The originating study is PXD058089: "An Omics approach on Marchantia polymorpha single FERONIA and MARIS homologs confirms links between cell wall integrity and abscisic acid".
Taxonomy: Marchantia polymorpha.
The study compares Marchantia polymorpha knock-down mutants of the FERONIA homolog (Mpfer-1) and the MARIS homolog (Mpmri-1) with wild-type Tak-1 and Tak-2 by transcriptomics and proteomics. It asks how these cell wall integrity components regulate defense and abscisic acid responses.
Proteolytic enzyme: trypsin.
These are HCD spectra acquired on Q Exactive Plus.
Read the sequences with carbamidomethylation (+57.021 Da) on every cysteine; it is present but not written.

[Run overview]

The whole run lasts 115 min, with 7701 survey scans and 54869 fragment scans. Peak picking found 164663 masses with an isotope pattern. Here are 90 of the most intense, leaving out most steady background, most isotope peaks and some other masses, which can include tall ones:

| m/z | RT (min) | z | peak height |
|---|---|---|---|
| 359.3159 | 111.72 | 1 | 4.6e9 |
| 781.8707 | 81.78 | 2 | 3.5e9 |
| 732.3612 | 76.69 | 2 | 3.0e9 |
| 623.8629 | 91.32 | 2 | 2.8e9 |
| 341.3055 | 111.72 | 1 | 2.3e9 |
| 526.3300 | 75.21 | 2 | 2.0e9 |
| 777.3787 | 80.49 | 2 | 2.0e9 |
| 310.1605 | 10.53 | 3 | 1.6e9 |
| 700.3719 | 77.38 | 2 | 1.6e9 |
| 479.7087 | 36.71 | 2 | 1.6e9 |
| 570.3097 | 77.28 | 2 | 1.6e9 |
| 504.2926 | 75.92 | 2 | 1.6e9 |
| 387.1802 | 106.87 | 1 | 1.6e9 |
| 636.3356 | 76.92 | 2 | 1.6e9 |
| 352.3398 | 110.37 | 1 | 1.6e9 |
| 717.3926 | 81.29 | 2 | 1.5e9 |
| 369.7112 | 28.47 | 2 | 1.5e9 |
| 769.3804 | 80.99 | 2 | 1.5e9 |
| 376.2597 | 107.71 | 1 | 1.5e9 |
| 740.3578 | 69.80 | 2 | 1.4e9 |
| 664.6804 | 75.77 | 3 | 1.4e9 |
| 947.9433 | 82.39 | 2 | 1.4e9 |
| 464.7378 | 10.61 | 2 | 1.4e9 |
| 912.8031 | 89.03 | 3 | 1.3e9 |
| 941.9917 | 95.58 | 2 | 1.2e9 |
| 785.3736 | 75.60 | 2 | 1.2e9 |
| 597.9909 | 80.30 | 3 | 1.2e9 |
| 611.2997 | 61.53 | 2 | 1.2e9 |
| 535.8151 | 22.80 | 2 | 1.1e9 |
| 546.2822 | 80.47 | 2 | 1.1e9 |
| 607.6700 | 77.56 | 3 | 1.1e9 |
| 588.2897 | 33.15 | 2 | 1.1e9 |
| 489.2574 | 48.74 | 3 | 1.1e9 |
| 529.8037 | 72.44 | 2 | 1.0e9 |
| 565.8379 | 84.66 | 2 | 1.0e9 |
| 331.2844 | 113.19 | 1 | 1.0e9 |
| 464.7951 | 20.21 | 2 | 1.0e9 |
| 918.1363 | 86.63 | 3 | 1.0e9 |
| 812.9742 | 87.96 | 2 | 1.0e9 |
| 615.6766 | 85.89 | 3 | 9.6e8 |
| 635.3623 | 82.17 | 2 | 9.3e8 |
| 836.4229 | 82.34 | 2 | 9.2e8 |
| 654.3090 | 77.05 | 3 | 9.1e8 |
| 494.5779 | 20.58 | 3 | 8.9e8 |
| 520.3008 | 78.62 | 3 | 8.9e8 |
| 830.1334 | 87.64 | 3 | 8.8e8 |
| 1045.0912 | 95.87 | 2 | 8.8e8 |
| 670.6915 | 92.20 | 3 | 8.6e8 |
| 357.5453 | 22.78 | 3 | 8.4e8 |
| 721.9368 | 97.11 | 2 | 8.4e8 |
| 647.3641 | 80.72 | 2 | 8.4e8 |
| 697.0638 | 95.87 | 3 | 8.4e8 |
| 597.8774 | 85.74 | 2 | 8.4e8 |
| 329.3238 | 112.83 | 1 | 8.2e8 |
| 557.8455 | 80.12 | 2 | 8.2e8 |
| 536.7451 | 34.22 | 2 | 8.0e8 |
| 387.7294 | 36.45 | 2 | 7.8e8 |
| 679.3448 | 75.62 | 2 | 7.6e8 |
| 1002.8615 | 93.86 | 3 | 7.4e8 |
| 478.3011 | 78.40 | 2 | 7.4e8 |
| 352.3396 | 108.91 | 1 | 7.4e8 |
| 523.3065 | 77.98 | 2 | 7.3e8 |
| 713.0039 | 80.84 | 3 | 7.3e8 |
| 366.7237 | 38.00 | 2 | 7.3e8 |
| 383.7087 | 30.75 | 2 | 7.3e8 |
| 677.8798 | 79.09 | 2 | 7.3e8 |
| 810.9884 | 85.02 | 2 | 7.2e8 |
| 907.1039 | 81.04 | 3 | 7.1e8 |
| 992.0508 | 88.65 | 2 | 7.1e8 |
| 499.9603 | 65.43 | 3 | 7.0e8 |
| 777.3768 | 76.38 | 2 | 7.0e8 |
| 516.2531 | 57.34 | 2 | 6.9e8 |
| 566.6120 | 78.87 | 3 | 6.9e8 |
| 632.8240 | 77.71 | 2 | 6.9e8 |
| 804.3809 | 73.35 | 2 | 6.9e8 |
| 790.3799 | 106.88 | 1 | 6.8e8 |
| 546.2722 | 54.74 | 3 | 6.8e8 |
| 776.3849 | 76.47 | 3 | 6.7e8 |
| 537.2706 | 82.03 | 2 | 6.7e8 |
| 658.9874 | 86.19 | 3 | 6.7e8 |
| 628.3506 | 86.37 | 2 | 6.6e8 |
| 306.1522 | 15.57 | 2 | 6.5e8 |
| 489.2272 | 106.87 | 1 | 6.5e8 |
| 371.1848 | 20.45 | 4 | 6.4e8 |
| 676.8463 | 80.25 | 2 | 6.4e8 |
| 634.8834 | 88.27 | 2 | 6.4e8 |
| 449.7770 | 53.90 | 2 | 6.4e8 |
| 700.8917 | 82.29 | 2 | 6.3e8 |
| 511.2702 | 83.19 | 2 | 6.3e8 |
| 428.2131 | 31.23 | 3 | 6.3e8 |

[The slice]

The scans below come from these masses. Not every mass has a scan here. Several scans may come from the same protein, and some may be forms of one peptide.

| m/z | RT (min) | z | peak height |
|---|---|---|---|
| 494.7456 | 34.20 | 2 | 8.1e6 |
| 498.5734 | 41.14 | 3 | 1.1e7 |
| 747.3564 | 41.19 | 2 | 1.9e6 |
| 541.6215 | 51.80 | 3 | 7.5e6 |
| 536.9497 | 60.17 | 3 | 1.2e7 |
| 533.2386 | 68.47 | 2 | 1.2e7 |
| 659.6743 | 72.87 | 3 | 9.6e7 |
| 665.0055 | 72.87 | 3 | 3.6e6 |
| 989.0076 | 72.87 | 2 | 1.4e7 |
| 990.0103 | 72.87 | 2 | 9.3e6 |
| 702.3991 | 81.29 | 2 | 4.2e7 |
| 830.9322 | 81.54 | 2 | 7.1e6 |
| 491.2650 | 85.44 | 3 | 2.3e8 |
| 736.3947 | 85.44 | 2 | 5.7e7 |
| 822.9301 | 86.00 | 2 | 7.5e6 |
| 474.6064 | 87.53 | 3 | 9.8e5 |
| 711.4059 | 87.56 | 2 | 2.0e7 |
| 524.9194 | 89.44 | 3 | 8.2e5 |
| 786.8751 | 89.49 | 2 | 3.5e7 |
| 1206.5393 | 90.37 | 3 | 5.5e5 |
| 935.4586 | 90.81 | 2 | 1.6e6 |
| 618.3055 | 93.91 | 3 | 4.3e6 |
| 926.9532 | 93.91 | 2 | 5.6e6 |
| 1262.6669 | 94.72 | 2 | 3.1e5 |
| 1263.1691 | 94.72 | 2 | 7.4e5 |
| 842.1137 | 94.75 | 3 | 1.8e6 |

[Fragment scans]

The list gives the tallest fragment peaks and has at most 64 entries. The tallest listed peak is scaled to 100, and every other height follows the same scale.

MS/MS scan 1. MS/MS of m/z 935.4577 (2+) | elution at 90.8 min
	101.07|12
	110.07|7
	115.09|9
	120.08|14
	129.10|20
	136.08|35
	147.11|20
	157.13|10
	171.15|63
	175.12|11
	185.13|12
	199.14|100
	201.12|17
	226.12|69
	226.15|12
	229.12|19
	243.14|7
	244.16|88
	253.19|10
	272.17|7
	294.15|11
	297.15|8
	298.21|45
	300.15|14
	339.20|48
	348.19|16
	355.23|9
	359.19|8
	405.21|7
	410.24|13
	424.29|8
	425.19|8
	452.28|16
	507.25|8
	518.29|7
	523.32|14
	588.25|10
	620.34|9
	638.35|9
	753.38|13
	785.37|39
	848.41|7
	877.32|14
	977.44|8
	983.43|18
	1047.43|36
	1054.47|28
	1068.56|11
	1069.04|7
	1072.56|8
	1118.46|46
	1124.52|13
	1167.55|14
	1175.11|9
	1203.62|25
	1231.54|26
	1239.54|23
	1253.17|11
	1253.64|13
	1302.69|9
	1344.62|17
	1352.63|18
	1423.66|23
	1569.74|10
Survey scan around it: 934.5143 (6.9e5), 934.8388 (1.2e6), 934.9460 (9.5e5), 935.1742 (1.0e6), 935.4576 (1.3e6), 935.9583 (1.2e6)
Marked peaks:
147.11  y1+
294.15  y2+
425.19  y3+
588.25  y4+
877.32  y6+
1047.43  y8+
1118.46  y9+
1231.54  y10+
1344.62  y11+
1569.74  y13+
785.37  y13++
229.12  b2+
300.15  b3+
638.35  b6+
129.10  y1-H2O+
983.43  y8-CH4SO+
1054.47  y9-CH4SO+
1167.55  y10-CH4SO+
753.38  y13-CH4SO++
507.25  b5-H2O+
620.34  b6-H2O+
201.12  a2+
297.15  APQ internal
298.21  LIA internal
339.20  PQL internal
355.23  QLI internal
410.24  APQL internal
452.28  PQLI internal
523.32  PQLIA internal
101.07  Imm-Q
136.08  Imm-Y
Putative IDs:
#1 EVAPQLIAGICEYMM(ox)K as its M+1 isotope, 0.90
#2 EVAPQLIAGICEYM(ox)MK as its M+1 isotope, 0.05

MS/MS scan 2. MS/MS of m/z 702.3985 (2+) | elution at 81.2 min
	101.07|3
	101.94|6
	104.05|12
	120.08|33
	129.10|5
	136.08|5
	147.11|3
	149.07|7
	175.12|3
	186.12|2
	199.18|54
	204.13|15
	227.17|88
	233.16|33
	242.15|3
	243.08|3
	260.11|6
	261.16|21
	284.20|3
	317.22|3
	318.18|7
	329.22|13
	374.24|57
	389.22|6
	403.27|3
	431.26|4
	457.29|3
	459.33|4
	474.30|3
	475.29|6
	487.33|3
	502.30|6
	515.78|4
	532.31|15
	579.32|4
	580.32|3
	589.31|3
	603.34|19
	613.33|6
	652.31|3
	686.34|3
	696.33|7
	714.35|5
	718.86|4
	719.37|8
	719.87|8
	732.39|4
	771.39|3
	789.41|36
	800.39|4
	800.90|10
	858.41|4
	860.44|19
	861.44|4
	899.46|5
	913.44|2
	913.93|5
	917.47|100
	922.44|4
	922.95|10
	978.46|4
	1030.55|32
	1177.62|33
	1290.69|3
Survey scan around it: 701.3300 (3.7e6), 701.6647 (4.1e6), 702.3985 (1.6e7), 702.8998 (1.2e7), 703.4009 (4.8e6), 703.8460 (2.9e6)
Marked peaks:
147.11  y1+
204.13  y2+
317.22  y3+
475.29  y5+
532.31  y6+
603.34  y7+
732.39  y8+
789.41  y9+
860.44  y10+
917.47  y11+
515.78  y12++
1177.62  y13+
589.31  y13++
1290.69  y14+
227.17  b2+
374.24  b3+
487.33  b4+
1030.55  b11+
129.10  y1-H2O+
186.12  y2-H2O+
771.39  y9-H2O+
899.46  y11-H2O+
199.18  a2+
459.33  a4+
233.16  LF-CO internal
242.15  LGA internal
261.16  LF internal
318.18  FLG internal
389.22  FLGA internal
431.26  LFLG internal
120.08  Imm-F
Putative IDs:
#1 ILFLGAGEAGTGIGK, 0.99

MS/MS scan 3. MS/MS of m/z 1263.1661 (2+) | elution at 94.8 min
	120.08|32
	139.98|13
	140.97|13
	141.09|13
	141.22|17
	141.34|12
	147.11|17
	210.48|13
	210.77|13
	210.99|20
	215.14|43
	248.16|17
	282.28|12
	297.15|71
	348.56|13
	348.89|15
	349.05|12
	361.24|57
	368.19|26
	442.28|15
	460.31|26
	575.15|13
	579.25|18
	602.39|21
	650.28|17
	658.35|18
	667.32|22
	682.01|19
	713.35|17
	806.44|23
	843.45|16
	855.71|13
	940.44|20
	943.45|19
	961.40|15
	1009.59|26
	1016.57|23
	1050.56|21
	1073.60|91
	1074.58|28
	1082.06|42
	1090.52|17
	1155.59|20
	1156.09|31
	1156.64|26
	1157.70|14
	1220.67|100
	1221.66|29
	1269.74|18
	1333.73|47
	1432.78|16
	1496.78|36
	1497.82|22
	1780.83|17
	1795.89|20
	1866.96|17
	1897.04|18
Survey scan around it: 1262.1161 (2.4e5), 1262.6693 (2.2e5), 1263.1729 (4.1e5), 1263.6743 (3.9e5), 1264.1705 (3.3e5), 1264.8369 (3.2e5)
Marked peaks:
147.11  y1+
248.16  y2+
361.24  y3+
460.31  y4+
602.39  y6+
806.44  y8+
1016.57  y10+
1073.60  y11+
1220.67  y12+
1333.73  y13+
1866.96  y18+
1082.06  y21++
1155.59  y22++
215.14  b2+
658.35  b6+
843.45  b8+
1269.74  y13-CH4SO+
940.44  b9-NH3+
297.15  PAQ internal
368.19  PAQA internal
120.08  Imm-F
1156.09  y22++ iso1
Putative IDs:
#1 TLFPAQANNAYIFGPIGM(ox)AAVLTK as its M+1 isotope, 0.99

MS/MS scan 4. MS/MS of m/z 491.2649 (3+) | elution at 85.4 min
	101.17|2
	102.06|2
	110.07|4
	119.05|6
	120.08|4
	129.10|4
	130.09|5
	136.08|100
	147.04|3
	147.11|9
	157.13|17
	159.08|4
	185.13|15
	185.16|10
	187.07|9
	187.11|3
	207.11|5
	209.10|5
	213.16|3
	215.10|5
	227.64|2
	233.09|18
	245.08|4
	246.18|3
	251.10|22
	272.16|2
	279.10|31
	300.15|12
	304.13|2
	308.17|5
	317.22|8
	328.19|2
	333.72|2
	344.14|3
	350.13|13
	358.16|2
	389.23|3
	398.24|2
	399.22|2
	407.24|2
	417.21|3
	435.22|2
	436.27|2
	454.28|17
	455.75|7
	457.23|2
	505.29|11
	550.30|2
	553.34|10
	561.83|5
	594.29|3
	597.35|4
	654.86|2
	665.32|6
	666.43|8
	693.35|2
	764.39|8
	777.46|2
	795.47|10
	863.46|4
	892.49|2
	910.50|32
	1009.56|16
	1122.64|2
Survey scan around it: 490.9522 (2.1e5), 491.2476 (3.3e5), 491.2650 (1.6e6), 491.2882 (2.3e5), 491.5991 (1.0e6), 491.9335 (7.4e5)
Marked peaks:
147.11  y1+
246.18  y2+
317.22  y3+
454.28  y4+
227.64  y4++
553.34  y5+
666.43  y6+
333.72  y6++
795.47  y7+
398.24  y7++
910.50  y8+
455.75  y8++
1009.56  y9+
505.29  y9++
1122.64  y10+
561.83  y10++
597.35  y11++
654.86  y12++
279.10  b2+
350.13  b3+
129.10  y1-H2O+
130.09  y1-NH3+
436.27  y4-H2O+
777.46  y7-H2O+
389.23  y7-H2O++
892.49  y8-H2O+
251.10  a2+
157.13  AL-CO internal
159.08  DA-CO internal
185.13  AL internal
185.16  LV-CO internal
187.07  DA internal
187.11  VD-CO internal
209.10  HA internal
213.16  LV internal
215.10  VD internal
245.08  DE internal
300.15  DAL internal
308.17  VHA internal
328.19  LVD internal
344.14  VDE internal
358.16  DEL internal
399.22  DALV internal
407.24  VHAV internal
457.23  LVDE internal
102.06  Imm-E
110.07  Imm-H
136.08  Imm-Y
Putative IDs:
#1 YDALVDELVHAVK, 0.99

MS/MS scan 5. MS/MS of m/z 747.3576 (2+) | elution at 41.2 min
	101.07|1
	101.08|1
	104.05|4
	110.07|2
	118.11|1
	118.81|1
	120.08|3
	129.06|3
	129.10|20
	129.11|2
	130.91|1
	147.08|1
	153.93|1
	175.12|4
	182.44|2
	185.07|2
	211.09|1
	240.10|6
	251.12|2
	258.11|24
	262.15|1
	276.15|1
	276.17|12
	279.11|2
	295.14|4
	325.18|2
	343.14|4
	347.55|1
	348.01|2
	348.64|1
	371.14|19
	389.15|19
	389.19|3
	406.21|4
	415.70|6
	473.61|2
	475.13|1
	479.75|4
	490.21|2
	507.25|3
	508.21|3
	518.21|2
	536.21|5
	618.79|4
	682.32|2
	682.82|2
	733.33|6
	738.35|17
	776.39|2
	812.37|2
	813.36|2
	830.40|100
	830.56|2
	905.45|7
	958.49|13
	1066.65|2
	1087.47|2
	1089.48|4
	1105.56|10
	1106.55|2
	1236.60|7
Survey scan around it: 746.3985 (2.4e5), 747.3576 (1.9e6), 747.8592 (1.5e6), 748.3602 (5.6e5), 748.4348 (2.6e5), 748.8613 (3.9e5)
Marked peaks:
175.12  y1+
262.15  y2+
507.25  y5+
733.33  y7+
830.40  y8+
415.70  y8++
958.49  y9+
479.75  y9++
1105.56  y10+
1236.60  y11+
618.79  y11++
258.11  b2+
389.15  b3+
536.21  b4+
812.37  y8-H2O+
813.36  y8-NH3+
240.10  b2-H2O+
371.14  b3-H2O+
518.21  b4-H2O+
738.35  p-H2O++
276.17  FK internal
279.11  MF internal
101.07  Imm-Q
104.05  Imm-M
120.08  Imm-F
129.11  Imm-R
Putative IDs:
#1 EQMFKPPEGTSSR, 0.99

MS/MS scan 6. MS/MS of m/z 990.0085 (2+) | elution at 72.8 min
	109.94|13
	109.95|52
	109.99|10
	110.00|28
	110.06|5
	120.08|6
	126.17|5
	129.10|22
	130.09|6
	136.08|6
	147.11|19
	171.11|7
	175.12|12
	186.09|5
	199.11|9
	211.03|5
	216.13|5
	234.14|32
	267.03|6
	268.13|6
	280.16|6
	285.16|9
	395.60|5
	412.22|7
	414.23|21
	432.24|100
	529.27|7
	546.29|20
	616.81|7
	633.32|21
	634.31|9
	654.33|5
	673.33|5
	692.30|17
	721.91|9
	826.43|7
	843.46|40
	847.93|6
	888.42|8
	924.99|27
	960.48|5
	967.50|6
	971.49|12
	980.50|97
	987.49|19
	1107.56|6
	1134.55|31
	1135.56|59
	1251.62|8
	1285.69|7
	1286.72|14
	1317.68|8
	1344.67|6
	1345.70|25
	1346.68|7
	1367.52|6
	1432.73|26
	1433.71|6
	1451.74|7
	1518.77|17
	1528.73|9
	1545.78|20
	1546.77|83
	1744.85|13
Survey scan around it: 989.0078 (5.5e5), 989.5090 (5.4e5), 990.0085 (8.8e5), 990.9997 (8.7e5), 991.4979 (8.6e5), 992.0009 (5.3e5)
Marked peaks:
147.11  y1+
234.14  y2+
432.24  y4+
546.29  y5+
633.32  y6+
843.46  y8+
1285.69  y12+
692.30  b5+
888.42  b7+
987.49  b8+
1134.55  b9+
1344.67  b11+
1545.78  b13+
129.10  y1-H2O+
130.09  y1-NH3+
216.13  y2-H2O+
414.23  y4-H2O+
529.27  y5-NH3+
826.43  y8-NH3+
1528.73  b13-NH3+
980.50  p-NH3++
171.11  PT-CO internal
199.11  PT internal
412.22  PLSN internal
120.08  Imm-F
136.08  Imm-Y
1135.56  b9+ iso1
1546.77  b13+ iso1
Putative IDs:
#1 EYNERPVVFPLSNPTSK as its M+2 isotope, 0.98

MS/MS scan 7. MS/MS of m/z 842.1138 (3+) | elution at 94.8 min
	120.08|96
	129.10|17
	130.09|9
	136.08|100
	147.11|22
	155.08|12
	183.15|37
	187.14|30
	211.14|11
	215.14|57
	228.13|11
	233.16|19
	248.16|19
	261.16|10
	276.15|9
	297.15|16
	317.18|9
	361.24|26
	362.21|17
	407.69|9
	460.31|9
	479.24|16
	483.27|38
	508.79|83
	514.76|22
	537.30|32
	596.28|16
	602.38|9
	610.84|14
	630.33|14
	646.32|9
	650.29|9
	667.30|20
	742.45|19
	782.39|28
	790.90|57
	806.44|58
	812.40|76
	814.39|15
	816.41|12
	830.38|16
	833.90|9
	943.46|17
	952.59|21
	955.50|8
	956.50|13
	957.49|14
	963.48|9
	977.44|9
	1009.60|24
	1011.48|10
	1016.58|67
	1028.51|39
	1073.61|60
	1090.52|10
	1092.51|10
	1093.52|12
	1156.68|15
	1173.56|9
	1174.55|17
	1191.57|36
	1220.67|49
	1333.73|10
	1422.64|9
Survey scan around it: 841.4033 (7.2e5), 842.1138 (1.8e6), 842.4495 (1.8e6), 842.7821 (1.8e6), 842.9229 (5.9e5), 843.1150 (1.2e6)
Marked peaks:
147.11  y1+
248.16  y2+
361.24  y3+
460.31  y4+
602.38  y6+
806.44  y8+
1016.58  y10+
508.79  y10++
1073.61  y11+
537.30  y11++
1220.67  y12+
610.84  y12++
215.14  b2+
362.21  b3+
957.49  b9+
1028.51  b10+
1191.57  b11+
129.10  y1-H2O+
130.09  y1-NH3+
742.45  y8-CH4SO+
1009.60  y11-CH4SO+
1011.48  b10-NH3+
1173.56  b11-H2O+
1174.55  b11-NH3+
187.14  a2+
155.08  GP internal
183.15  PI-CO internal
211.14  PI internal
233.16  LF-CO internal
261.16  LF internal
297.15  PAQ internal
596.28  PAQANN internal
120.08  Imm-F
136.08  Imm-Y
Putative IDs:
#1 TLFPAQANNAYIFGPIGM(ox)AAVLTK, 0.99

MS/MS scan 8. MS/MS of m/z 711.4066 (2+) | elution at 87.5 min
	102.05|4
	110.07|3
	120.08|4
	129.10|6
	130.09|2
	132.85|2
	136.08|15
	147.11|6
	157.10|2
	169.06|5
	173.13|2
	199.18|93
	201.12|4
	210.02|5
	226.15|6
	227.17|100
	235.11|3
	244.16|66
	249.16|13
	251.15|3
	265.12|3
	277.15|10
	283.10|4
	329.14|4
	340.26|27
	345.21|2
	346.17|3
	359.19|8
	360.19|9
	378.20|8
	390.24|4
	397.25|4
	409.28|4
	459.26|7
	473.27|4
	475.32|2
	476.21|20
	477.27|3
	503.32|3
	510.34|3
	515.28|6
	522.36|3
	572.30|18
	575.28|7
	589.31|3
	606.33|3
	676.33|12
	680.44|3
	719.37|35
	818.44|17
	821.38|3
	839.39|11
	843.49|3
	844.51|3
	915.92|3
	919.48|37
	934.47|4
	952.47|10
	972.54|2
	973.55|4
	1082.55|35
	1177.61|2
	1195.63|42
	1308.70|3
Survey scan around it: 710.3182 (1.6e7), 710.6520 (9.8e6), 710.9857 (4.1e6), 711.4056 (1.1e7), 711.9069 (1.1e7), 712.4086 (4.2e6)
Marked peaks:
147.11  y1+
244.16  y2+
359.19  y3+
515.28  y5+
572.30  y6+
719.37  y7+
360.19  y7++
818.44  y8+
919.48  y9+
1082.55  y10+
1195.63  y11+
1308.70  y12+
227.17  b2+
340.26  b3+
503.32  b4+
129.10  y1-H2O+
130.09  y1-NH3+
226.15  y2-H2O+
1177.61  y11-H2O+
589.31  y11-H2O++
199.18  a2+
475.32  a4+
157.10  GV internal
173.13  TV-CO internal
201.12  TV internal
249.16  LY-CO internal
265.12  YT internal
277.15  LY internal
329.14  GGVD internal
378.20  LYT internal
390.24  ILY internal
477.27  LYTV internal
120.08  Imm-F
136.08  Imm-Y
Putative IDs:
#1 IILYTVFGGVDPK, 0.99

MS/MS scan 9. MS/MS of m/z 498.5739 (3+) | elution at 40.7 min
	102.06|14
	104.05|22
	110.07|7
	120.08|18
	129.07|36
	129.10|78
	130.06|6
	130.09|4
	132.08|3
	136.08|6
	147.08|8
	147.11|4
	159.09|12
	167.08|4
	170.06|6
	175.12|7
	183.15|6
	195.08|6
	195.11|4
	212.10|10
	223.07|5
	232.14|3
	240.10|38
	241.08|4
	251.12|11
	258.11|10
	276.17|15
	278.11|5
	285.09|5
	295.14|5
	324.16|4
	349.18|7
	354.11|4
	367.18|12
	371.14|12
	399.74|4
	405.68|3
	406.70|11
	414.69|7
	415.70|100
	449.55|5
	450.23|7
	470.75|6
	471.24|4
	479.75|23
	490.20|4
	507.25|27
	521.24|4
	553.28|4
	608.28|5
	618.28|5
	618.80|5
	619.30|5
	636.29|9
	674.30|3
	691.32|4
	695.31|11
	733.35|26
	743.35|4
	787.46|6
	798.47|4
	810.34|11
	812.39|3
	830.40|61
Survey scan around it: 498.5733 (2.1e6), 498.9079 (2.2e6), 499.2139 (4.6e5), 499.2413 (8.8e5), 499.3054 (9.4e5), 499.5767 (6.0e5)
The same neutral mass as scan 5, in a different charge state and at about the same time. Recurring here: that scan's b2+, y1+, y5+, y7+, y8+, y8++, y9++ and y11++.
Marked peaks:
175.12  y1+
349.18  y3+
450.23  y4+
507.25  y5+
636.29  y6+
733.35  y7+
367.18  y7++
830.40  y8+
415.70  y8++
479.75  y9++
553.28  y10++
618.80  y11++
258.11  b2+
618.28  y6-H2O+
812.39  y8-H2O+
406.70  y8-H2O++
470.75  y9-H2O++
471.24  y9-NH3++
240.10  b2-H2O+
241.08  b2-NH3+
371.14  b3-H2O+
743.35  b6-H2O+
102.06  a1+
195.11  PP internal
276.17  FK internal
324.16  PPE internal
104.05  Imm-M
120.08  Imm-F
Putative IDs:
#1 EQMFKPPEGTSSR, 0.99

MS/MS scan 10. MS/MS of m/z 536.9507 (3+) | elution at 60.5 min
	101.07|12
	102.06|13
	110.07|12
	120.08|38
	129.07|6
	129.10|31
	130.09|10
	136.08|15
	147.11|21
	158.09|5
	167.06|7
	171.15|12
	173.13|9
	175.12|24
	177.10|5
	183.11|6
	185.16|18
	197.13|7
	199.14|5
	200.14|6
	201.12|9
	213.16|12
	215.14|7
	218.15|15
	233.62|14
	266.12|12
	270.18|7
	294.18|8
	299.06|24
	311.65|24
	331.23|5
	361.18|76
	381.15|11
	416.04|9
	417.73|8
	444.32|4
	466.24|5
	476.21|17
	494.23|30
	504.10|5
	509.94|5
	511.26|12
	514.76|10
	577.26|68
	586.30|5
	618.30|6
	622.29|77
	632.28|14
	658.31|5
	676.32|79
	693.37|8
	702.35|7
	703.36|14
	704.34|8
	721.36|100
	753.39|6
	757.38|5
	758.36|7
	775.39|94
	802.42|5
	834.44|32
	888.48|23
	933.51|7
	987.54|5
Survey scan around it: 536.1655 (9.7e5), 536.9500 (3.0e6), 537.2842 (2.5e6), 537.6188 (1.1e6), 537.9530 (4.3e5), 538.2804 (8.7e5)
Marked peaks:
175.12  y1+
361.18  y3+
476.21  y4+
577.26  y5+
676.32  y6+
775.39  y7+
888.48  y8+
987.54  y9+
266.12  b2+
381.15  b3+
494.23  b4+
622.29  b5+
311.65  b5++
721.36  b6+
834.44  b7+
417.73  b7++
933.51  b8+
158.09  y1-NH3+
658.31  y6-H2O+
757.38  y7-H2O+
758.36  y7-NH3+
703.36  b6-H2O+
704.34  b6-NH3+
466.24  a4+
693.37  a6+
171.15  VV-CO internal
173.13  VT-CO internal
183.11  VT-H2O internal
185.16  VI-CO internal
199.14  VV internal
201.12  VT internal
213.16  VI internal
101.07  Imm-Q
102.06  Imm-E
110.07  Imm-H
Putative IDs:
#1 HQDIQVIVVTDGER, 0.99

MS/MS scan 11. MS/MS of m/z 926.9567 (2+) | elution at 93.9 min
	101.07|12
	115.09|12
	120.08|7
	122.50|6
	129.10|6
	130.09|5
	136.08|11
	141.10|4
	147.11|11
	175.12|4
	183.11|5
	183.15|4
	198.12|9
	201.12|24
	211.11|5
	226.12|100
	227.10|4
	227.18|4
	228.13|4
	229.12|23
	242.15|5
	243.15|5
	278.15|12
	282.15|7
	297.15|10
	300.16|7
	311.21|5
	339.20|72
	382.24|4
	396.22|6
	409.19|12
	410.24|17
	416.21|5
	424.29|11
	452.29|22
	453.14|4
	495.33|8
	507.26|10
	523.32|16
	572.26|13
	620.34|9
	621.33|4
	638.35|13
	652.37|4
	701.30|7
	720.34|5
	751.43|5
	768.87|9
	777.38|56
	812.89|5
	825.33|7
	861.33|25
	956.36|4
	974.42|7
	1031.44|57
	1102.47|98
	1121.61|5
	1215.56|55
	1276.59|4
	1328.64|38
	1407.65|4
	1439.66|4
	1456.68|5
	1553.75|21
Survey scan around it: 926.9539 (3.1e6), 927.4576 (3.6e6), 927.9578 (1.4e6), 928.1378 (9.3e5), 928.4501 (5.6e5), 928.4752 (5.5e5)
Marked peaks:
147.11  y1+
278.15  y2+
409.19  y3+
572.26  y4+
701.30  y5+
861.33  y6+
974.42  y7+
1031.44  y8+
1102.47  y9+
1215.56  y10+
1328.64  y11+
1553.75  y13+
777.38  y13++
229.12  b2+
300.16  b3+
638.35  b6+
751.43  b7+
129.10  y1-H2O+
130.09  y1-NH3+
720.34  y12-NH3++
768.87  y13-NH3++
211.11  b2-H2O+
282.15  b3-H2O+
507.26  b5-H2O+
620.34  b6-H2O+
201.12  a2+
198.12  PQ-CO internal
226.12  PQ internal
227.18  LI internal
242.15  QL internal
297.15  APQ internal
339.20  PQL internal
396.22  VAPQ internal
410.24  APQL internal
452.29  PQLI internal
453.14  CEY internal
523.32  PQLIA internal
101.07  Imm-Q
136.08  Imm-Y
Putative IDs:
#1 EVAPQLIAGICEYMMK, 0.99

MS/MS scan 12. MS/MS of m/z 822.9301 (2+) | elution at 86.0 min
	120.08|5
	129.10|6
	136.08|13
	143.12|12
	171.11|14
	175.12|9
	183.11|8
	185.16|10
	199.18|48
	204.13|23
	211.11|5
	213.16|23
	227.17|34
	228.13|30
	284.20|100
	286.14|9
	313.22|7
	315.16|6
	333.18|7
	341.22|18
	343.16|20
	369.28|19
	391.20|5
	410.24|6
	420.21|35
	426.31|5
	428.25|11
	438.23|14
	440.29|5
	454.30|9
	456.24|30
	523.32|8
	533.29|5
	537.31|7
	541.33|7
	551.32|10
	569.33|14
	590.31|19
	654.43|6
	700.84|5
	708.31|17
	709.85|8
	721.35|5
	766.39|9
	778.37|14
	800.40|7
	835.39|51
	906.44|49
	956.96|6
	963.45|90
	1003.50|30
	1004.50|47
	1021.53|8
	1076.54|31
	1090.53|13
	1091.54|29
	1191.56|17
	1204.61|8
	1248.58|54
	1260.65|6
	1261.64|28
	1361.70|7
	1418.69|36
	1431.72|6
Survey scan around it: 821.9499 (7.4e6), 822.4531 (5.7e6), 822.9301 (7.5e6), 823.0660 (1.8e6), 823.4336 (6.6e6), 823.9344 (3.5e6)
Marked peaks:
204.13  y2+
333.18  y3+
420.21  y4+
533.29  y5+
590.31  y6+
721.35  y7+
778.37  y8+
835.39  y9+
906.44  y10+
963.45  y11+
1076.54  y12+
1191.56  y13+
1248.58  y14+
1418.69  y16+
709.85  y16++
766.39  y17++
227.17  b2+
284.20  b3+
454.30  b5+
569.33  b6+
129.10  y1-H2O+
315.16  y3-H2O+
700.84  y16-H2O++
551.32  b6-H2O+
199.18  a2+
426.31  a5+
541.33  a6+
143.12  LG-CO internal
171.11  LG internal
228.13  GLG internal
286.14  LGD internal
341.22  LGLG internal
343.16  GLGD internal
Putative IDs:
#1 ILGLGDLGAGGMGISEGK, 0.90
Likely co-fragmented peptide: IVAVGLSPVVPEFCR (2+), giving y1+ 175.12, b2+ 213.16, b5+ 440.29, y5+ 708.31, y8+ 1003.50, y9+ 1090.53

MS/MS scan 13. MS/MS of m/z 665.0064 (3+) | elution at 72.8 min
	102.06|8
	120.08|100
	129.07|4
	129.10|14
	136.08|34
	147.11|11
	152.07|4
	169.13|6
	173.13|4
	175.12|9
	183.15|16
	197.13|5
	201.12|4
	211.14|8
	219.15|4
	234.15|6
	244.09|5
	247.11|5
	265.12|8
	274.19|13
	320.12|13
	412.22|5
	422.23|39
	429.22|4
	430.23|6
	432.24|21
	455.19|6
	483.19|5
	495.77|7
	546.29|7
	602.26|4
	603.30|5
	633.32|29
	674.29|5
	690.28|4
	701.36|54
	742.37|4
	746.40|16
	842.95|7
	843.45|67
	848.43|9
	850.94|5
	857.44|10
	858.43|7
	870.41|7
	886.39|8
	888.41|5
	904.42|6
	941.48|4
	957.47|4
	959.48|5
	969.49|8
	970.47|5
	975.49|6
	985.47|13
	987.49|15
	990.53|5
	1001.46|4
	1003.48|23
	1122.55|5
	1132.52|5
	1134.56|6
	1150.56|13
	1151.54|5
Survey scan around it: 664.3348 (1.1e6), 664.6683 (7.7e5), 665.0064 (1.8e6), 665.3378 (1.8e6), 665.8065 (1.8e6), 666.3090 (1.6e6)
Marked peaks:
147.11  y1+
234.15  y2+
432.24  y4+
546.29  y5+
633.32  y6+
746.40  y7+
843.45  y8+
422.23  y8++
990.53  y9+
495.77  y9++
850.94  y15++
904.42  b7+
1003.48  b8+
1150.56  b9+
129.10  y1-H2O+
674.29  b5-H2O+
985.47  b8-H2O+
102.06  a1+
265.12  a2+
975.49  a8+
173.13  LS-CO internal
183.15  PL-CO internal
201.12  LS internal
211.14  PL internal
244.09  NE internal
412.22  PLSN internal
120.08  Imm-F
136.08  Imm-Y
Putative IDs:
#1 EYNERP(ox)VVFPLSNPTSK, 0.65

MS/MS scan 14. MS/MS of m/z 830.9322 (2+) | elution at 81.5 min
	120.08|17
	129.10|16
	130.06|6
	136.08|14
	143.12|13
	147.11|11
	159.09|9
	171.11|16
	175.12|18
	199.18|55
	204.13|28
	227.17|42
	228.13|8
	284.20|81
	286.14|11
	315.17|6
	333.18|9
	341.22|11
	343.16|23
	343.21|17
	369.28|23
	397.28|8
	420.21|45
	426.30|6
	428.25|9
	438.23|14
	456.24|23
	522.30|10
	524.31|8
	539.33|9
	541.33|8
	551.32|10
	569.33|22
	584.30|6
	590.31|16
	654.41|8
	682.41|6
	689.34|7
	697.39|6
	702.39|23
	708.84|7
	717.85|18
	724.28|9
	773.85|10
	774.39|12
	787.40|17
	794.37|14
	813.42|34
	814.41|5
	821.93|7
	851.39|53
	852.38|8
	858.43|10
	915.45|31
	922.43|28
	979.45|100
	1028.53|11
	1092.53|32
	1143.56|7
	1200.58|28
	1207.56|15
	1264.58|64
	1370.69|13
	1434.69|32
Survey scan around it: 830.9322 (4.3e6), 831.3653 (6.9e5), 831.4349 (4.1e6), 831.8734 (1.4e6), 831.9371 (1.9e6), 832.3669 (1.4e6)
Against scan 12, this peptide measures about 16.00 Da heavier. The peaks in common include that scan's b2+, b3+, b6+, y2+, y3+, y4+ and y6+. Shifted by that mass: scan 12's y8+ to 794.37, y9+ to 851.39, y10+ to 922.43, y11+ to 979.45, y12+ to 1092.53.
Marked peaks:
147.11  y1+
204.13  y2+
333.18  y3+
420.21  y4+
590.31  y6+
794.37  y8+
851.39  y9+
922.43  y10+
979.45  y11+
1092.53  y12+
1207.56  y13+
1264.58  y14+
689.34  y15++
1434.69  y16+
717.85  y16++
774.39  y17++
227.17  b2+
284.20  b3+
397.28  b4+
569.33  b6+
682.41  b7+
129.10  y1-H2O+
315.17  y3-H2O+
858.43  y10-CH4SO+
915.45  y11-CH4SO+
1028.53  y12-CH4SO+
1143.56  y13-CH4SO+
1200.58  y14-CH4SO+
1370.69  y16-CH4SO+
708.84  y16-H2O++
551.32  b6-H2O+
199.18  a2+
369.28  a4+
541.33  a6+
654.41  a7+
143.12  LG-CO internal
171.11  LG internal
228.13  GLG internal
286.14  LGD internal
341.22  LGLG internal
343.16  GLGD internal
Putative IDs:
#1 ILGLGDLGAGGM(ox)GISEGK, 0.99

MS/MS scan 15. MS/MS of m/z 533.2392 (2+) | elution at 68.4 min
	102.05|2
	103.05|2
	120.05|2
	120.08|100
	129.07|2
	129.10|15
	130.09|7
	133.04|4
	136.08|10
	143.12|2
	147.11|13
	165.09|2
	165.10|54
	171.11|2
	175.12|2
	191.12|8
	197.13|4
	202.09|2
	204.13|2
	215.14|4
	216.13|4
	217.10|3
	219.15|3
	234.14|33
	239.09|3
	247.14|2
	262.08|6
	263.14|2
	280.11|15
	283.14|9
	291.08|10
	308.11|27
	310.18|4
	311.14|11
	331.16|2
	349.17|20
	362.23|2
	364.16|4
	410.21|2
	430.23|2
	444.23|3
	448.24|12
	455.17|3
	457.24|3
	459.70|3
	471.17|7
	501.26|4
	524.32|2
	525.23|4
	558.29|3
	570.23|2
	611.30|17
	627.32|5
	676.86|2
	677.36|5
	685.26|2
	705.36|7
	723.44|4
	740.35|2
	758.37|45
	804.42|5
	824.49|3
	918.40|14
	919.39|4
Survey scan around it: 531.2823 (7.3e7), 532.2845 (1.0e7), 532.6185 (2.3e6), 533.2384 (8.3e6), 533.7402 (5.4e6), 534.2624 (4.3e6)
Marked peaks:
147.11  y1+
234.14  y2+
349.17  y3+
448.24  y4+
611.30  y5+
758.37  y6+
918.40  y7+
459.70  y7++
308.11  b2+
455.17  b3+
129.10  y1-H2O+
130.09  y1-NH3+
216.13  y2-H2O+
331.16  y3-H2O+
430.23  y4-H2O+
740.35  y6-H2O+
280.11  a2+
263.14  YV internal
283.14  FY-CO internal
311.14  FY internal
410.21  FYV internal
471.17  CFY internal
525.23  FYVD internal
570.23  CFYV internal
120.08  Imm-F
133.04  Imm-C(cam)
136.08  Imm-Y
Putative IDs:
#1 FCFYVDSK, 0.99

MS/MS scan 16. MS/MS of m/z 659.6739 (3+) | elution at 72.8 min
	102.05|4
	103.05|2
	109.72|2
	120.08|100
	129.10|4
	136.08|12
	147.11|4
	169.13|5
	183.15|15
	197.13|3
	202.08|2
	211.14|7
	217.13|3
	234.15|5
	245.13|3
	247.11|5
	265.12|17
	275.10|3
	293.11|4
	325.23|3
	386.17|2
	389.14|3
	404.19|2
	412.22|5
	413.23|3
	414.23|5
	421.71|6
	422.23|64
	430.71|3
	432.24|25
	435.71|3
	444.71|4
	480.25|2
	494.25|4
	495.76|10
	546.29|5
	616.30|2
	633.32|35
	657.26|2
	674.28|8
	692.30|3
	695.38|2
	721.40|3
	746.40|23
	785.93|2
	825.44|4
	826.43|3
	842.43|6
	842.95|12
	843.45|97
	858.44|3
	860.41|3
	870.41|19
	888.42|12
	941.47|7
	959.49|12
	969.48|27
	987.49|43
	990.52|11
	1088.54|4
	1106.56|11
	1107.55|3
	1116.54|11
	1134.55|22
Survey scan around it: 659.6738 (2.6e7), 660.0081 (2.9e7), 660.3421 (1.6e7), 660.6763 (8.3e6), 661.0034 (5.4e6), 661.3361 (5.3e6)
Marked peaks:
147.11  y1+
234.15  y2+
432.24  y4+
546.29  y5+
633.32  y6+
746.40  y7+
843.45  y8+
422.23  y8++
990.52  y9+
495.76  y9++
721.40  y13++
785.93  y14++
842.95  y15++
293.11  b2+
692.30  b5+
888.42  b7+
444.71  b7++
987.49  b8+
494.25  b8++
1134.55  b9+
616.30  b10++
129.10  y1-H2O+
414.23  y4-H2O+
825.44  y8-H2O+
826.43  y8-NH3+
413.23  y8-H2O++
275.10  b2-H2O+
389.14  b3-H2O+
674.28  b5-H2O+
386.17  b6-H2O++
870.41  b7-H2O+
435.71  b7-H2O++
969.48  b8-H2O+
1116.54  b9-H2O+
102.05  a1+
265.12  a2+
959.49  a8+
1106.56  a9+
169.13  PV-CO internal
183.15  PL-CO internal
197.13  PV internal
202.08  SN internal
211.14  PL internal
217.13  FP-CO internal
245.13  FP internal
412.22  PLSN internal
120.08  Imm-F
136.08  Imm-Y
Putative IDs:
#1 EYNERPVVFPLSNPTSK, 0.99

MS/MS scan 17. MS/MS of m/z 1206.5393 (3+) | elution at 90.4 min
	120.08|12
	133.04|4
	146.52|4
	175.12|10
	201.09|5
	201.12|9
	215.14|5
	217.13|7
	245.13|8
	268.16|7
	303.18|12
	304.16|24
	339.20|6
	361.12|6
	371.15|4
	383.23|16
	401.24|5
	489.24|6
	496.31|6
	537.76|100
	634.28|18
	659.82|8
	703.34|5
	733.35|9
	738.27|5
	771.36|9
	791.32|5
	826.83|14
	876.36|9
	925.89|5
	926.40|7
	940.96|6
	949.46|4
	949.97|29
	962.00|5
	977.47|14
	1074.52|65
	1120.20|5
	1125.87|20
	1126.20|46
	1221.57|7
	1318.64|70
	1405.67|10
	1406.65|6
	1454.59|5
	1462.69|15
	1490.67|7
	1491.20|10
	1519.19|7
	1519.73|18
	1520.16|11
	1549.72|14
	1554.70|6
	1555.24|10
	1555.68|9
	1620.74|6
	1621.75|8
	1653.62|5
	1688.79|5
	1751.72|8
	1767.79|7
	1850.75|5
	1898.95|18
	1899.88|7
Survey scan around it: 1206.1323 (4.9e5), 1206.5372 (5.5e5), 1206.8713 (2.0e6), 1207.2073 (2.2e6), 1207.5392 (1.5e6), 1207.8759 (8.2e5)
Marked peaks:
175.12  y1+
304.16  y2+
634.28  y5+
733.35  y6+
977.47  y8+
489.24  y8++
1074.52  y9+
537.76  y9++
1318.64  y11+
659.82  y11++
1405.67  y12+
703.34  y12++
1462.69  y13+
1549.72  y14+
201.09  b2+
361.12  b3+
738.27  b6+
791.32  b14++
826.83  b15++
1751.72  b16+
876.36  b16++
925.89  b17++
201.12  VT internal
217.13  PF-CO internal
245.13  PF internal
120.08  Imm-F
133.04  Imm-C(cam)
926.40  b17++ iso1
Putative IDs:
#1 AECTFEEAYQHTGGAVVFASGSPFPPFVTNDER, 0.90

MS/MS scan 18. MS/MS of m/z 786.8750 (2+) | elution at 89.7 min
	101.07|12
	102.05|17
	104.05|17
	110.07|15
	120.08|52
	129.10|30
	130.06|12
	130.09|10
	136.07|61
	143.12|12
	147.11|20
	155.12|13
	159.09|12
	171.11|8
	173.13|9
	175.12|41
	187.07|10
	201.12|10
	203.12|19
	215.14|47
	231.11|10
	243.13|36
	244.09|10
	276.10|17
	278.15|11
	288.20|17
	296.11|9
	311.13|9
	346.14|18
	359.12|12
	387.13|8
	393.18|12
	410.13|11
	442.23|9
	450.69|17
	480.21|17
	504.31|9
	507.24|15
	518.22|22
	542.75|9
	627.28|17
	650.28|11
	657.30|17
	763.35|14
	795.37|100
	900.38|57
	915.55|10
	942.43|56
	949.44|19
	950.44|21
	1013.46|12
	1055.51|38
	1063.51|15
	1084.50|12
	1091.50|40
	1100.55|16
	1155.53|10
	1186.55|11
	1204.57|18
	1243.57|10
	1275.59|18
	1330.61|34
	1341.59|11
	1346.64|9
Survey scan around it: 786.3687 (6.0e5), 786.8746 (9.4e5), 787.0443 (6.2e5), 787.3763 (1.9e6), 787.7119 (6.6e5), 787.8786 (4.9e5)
Marked peaks:
147.11  y1+
278.15  y2+
393.18  y3+
480.21  y4+
627.28  y5+
795.37  y7+
942.43  y8+
1055.51  y9+
1186.55  y10+
1243.57  y11+
1330.61  y12+
243.13  b2+
518.22  b5+
129.10  y1-H2O+
130.09  y1-NH3+
657.30  y12-NH3++
215.14  a2+
276.10  SGM internal
102.05  Imm-E
104.05  Imm-M
120.08  Imm-F
Putative IDs:
#1 LESGMLFPAFSDMK, 0.99

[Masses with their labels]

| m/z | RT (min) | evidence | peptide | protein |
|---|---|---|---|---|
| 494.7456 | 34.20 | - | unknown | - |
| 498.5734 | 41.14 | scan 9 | EQMFKPPEGTSSR | Malic enzyme (A0AAF6C0Q8) |
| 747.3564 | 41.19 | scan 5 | EQMFKPPEGTSSR | Malic enzyme (A0AAF6C0Q8) |
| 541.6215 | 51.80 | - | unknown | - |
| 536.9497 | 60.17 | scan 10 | HQDIQVIVVTDGER | Malic enzyme (A0AAF6C0Q8) |
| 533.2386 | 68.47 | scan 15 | FCFYVDSK | Malic enzyme (A0AAF6C0Q8) |
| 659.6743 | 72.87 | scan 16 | EYNERPVVFPLSNPTSK | Malic enzyme (A0AAF6C0Q8) |
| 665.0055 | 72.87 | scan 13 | EYNERP(ox)VVFPLSNPTSK (uncertain) | Malic enzyme (A0AAF6C0Q8), if the peptide is right |
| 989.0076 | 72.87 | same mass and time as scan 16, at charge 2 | EYNERPVVFPLSNPTSK | Malic enzyme (A0AAF6C0Q8) |
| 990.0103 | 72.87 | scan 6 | EYNERPVVFPLSNPTSK as its M+2 isotope | Malic enzyme (A0AAF6C0Q8) |
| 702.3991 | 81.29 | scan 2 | ILFLGAGEAGTGIGK | Malic enzyme (A0AAF6C0Q8) |
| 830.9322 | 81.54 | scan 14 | ILGLGDLGAGGM(ox)GISEGK | Malic enzyme (A0AAF6C0Q8) |
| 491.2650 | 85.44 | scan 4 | YDALVDELVHAVK | Malic enzyme (A0AAF6C0Q8) |
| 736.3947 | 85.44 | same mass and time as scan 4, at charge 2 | YDALVDELVHAVK | Malic enzyme (A0AAF6C0Q8) |
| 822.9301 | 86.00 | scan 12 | ILGLGDLGAGGMGISEGK | Malic enzyme (A0AAF6C0Q8) |
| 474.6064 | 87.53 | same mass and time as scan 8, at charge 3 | IILYTVFGGVDPK | Malic enzyme (A0AAF6C0Q8) |
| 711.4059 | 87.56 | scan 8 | IILYTVFGGVDPK | Malic enzyme (A0AAF6C0Q8) |
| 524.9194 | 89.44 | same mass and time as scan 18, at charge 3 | LESGMLFPAFSDMK | Malic enzyme (A0AAF6C0Q8) |
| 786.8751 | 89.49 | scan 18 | LESGMLFPAFSDMK | Malic enzyme (A0AAF6C0Q8) |
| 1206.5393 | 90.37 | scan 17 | AECTFEEAYQHTGGAVVFASGSPFPPFVTNDER | Malic enzyme (A0AAF6C0Q8) |
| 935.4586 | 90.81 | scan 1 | EVAPQLIAGICEYMM(ox)K as its M+1 isotope (site uncertain) | Malic enzyme (A0AAF6C0Q8) |
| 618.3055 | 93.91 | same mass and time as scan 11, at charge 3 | EVAPQLIAGICEYMMK | Malic enzyme (A0AAF6C0Q8) |
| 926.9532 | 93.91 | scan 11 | EVAPQLIAGICEYMMK | Malic enzyme (A0AAF6C0Q8) |
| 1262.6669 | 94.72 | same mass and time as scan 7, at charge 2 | TLFPAQANNAYIFGPIGM(ox)AAVLTK | Malic enzyme (A0AAF6C0Q8) |
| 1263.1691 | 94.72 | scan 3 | TLFPAQANNAYIFGPIGM(ox)AAVLTK as its M+1 isotope | Malic enzyme (A0AAF6C0Q8) |
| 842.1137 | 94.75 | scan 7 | TLFPAQANNAYIFGPIGM(ox)AAVLTK | Malic enzyme (A0AAF6C0Q8) |

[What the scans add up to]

- Scans 1, 2, 3, 4, 5, 6, 7, 8, 9, 10, 11, 12, 14, 15, 16, 17 and 18: 12 peptides of Malic enzyme (Mp_7g17310, A0AAF6C0Q8). These scans cover residues 606-650, 685-697, 760-774, 794-801, 860-933, 958-987 and 1006-1018 of its 1019 residues. Scan 13 may belong here too.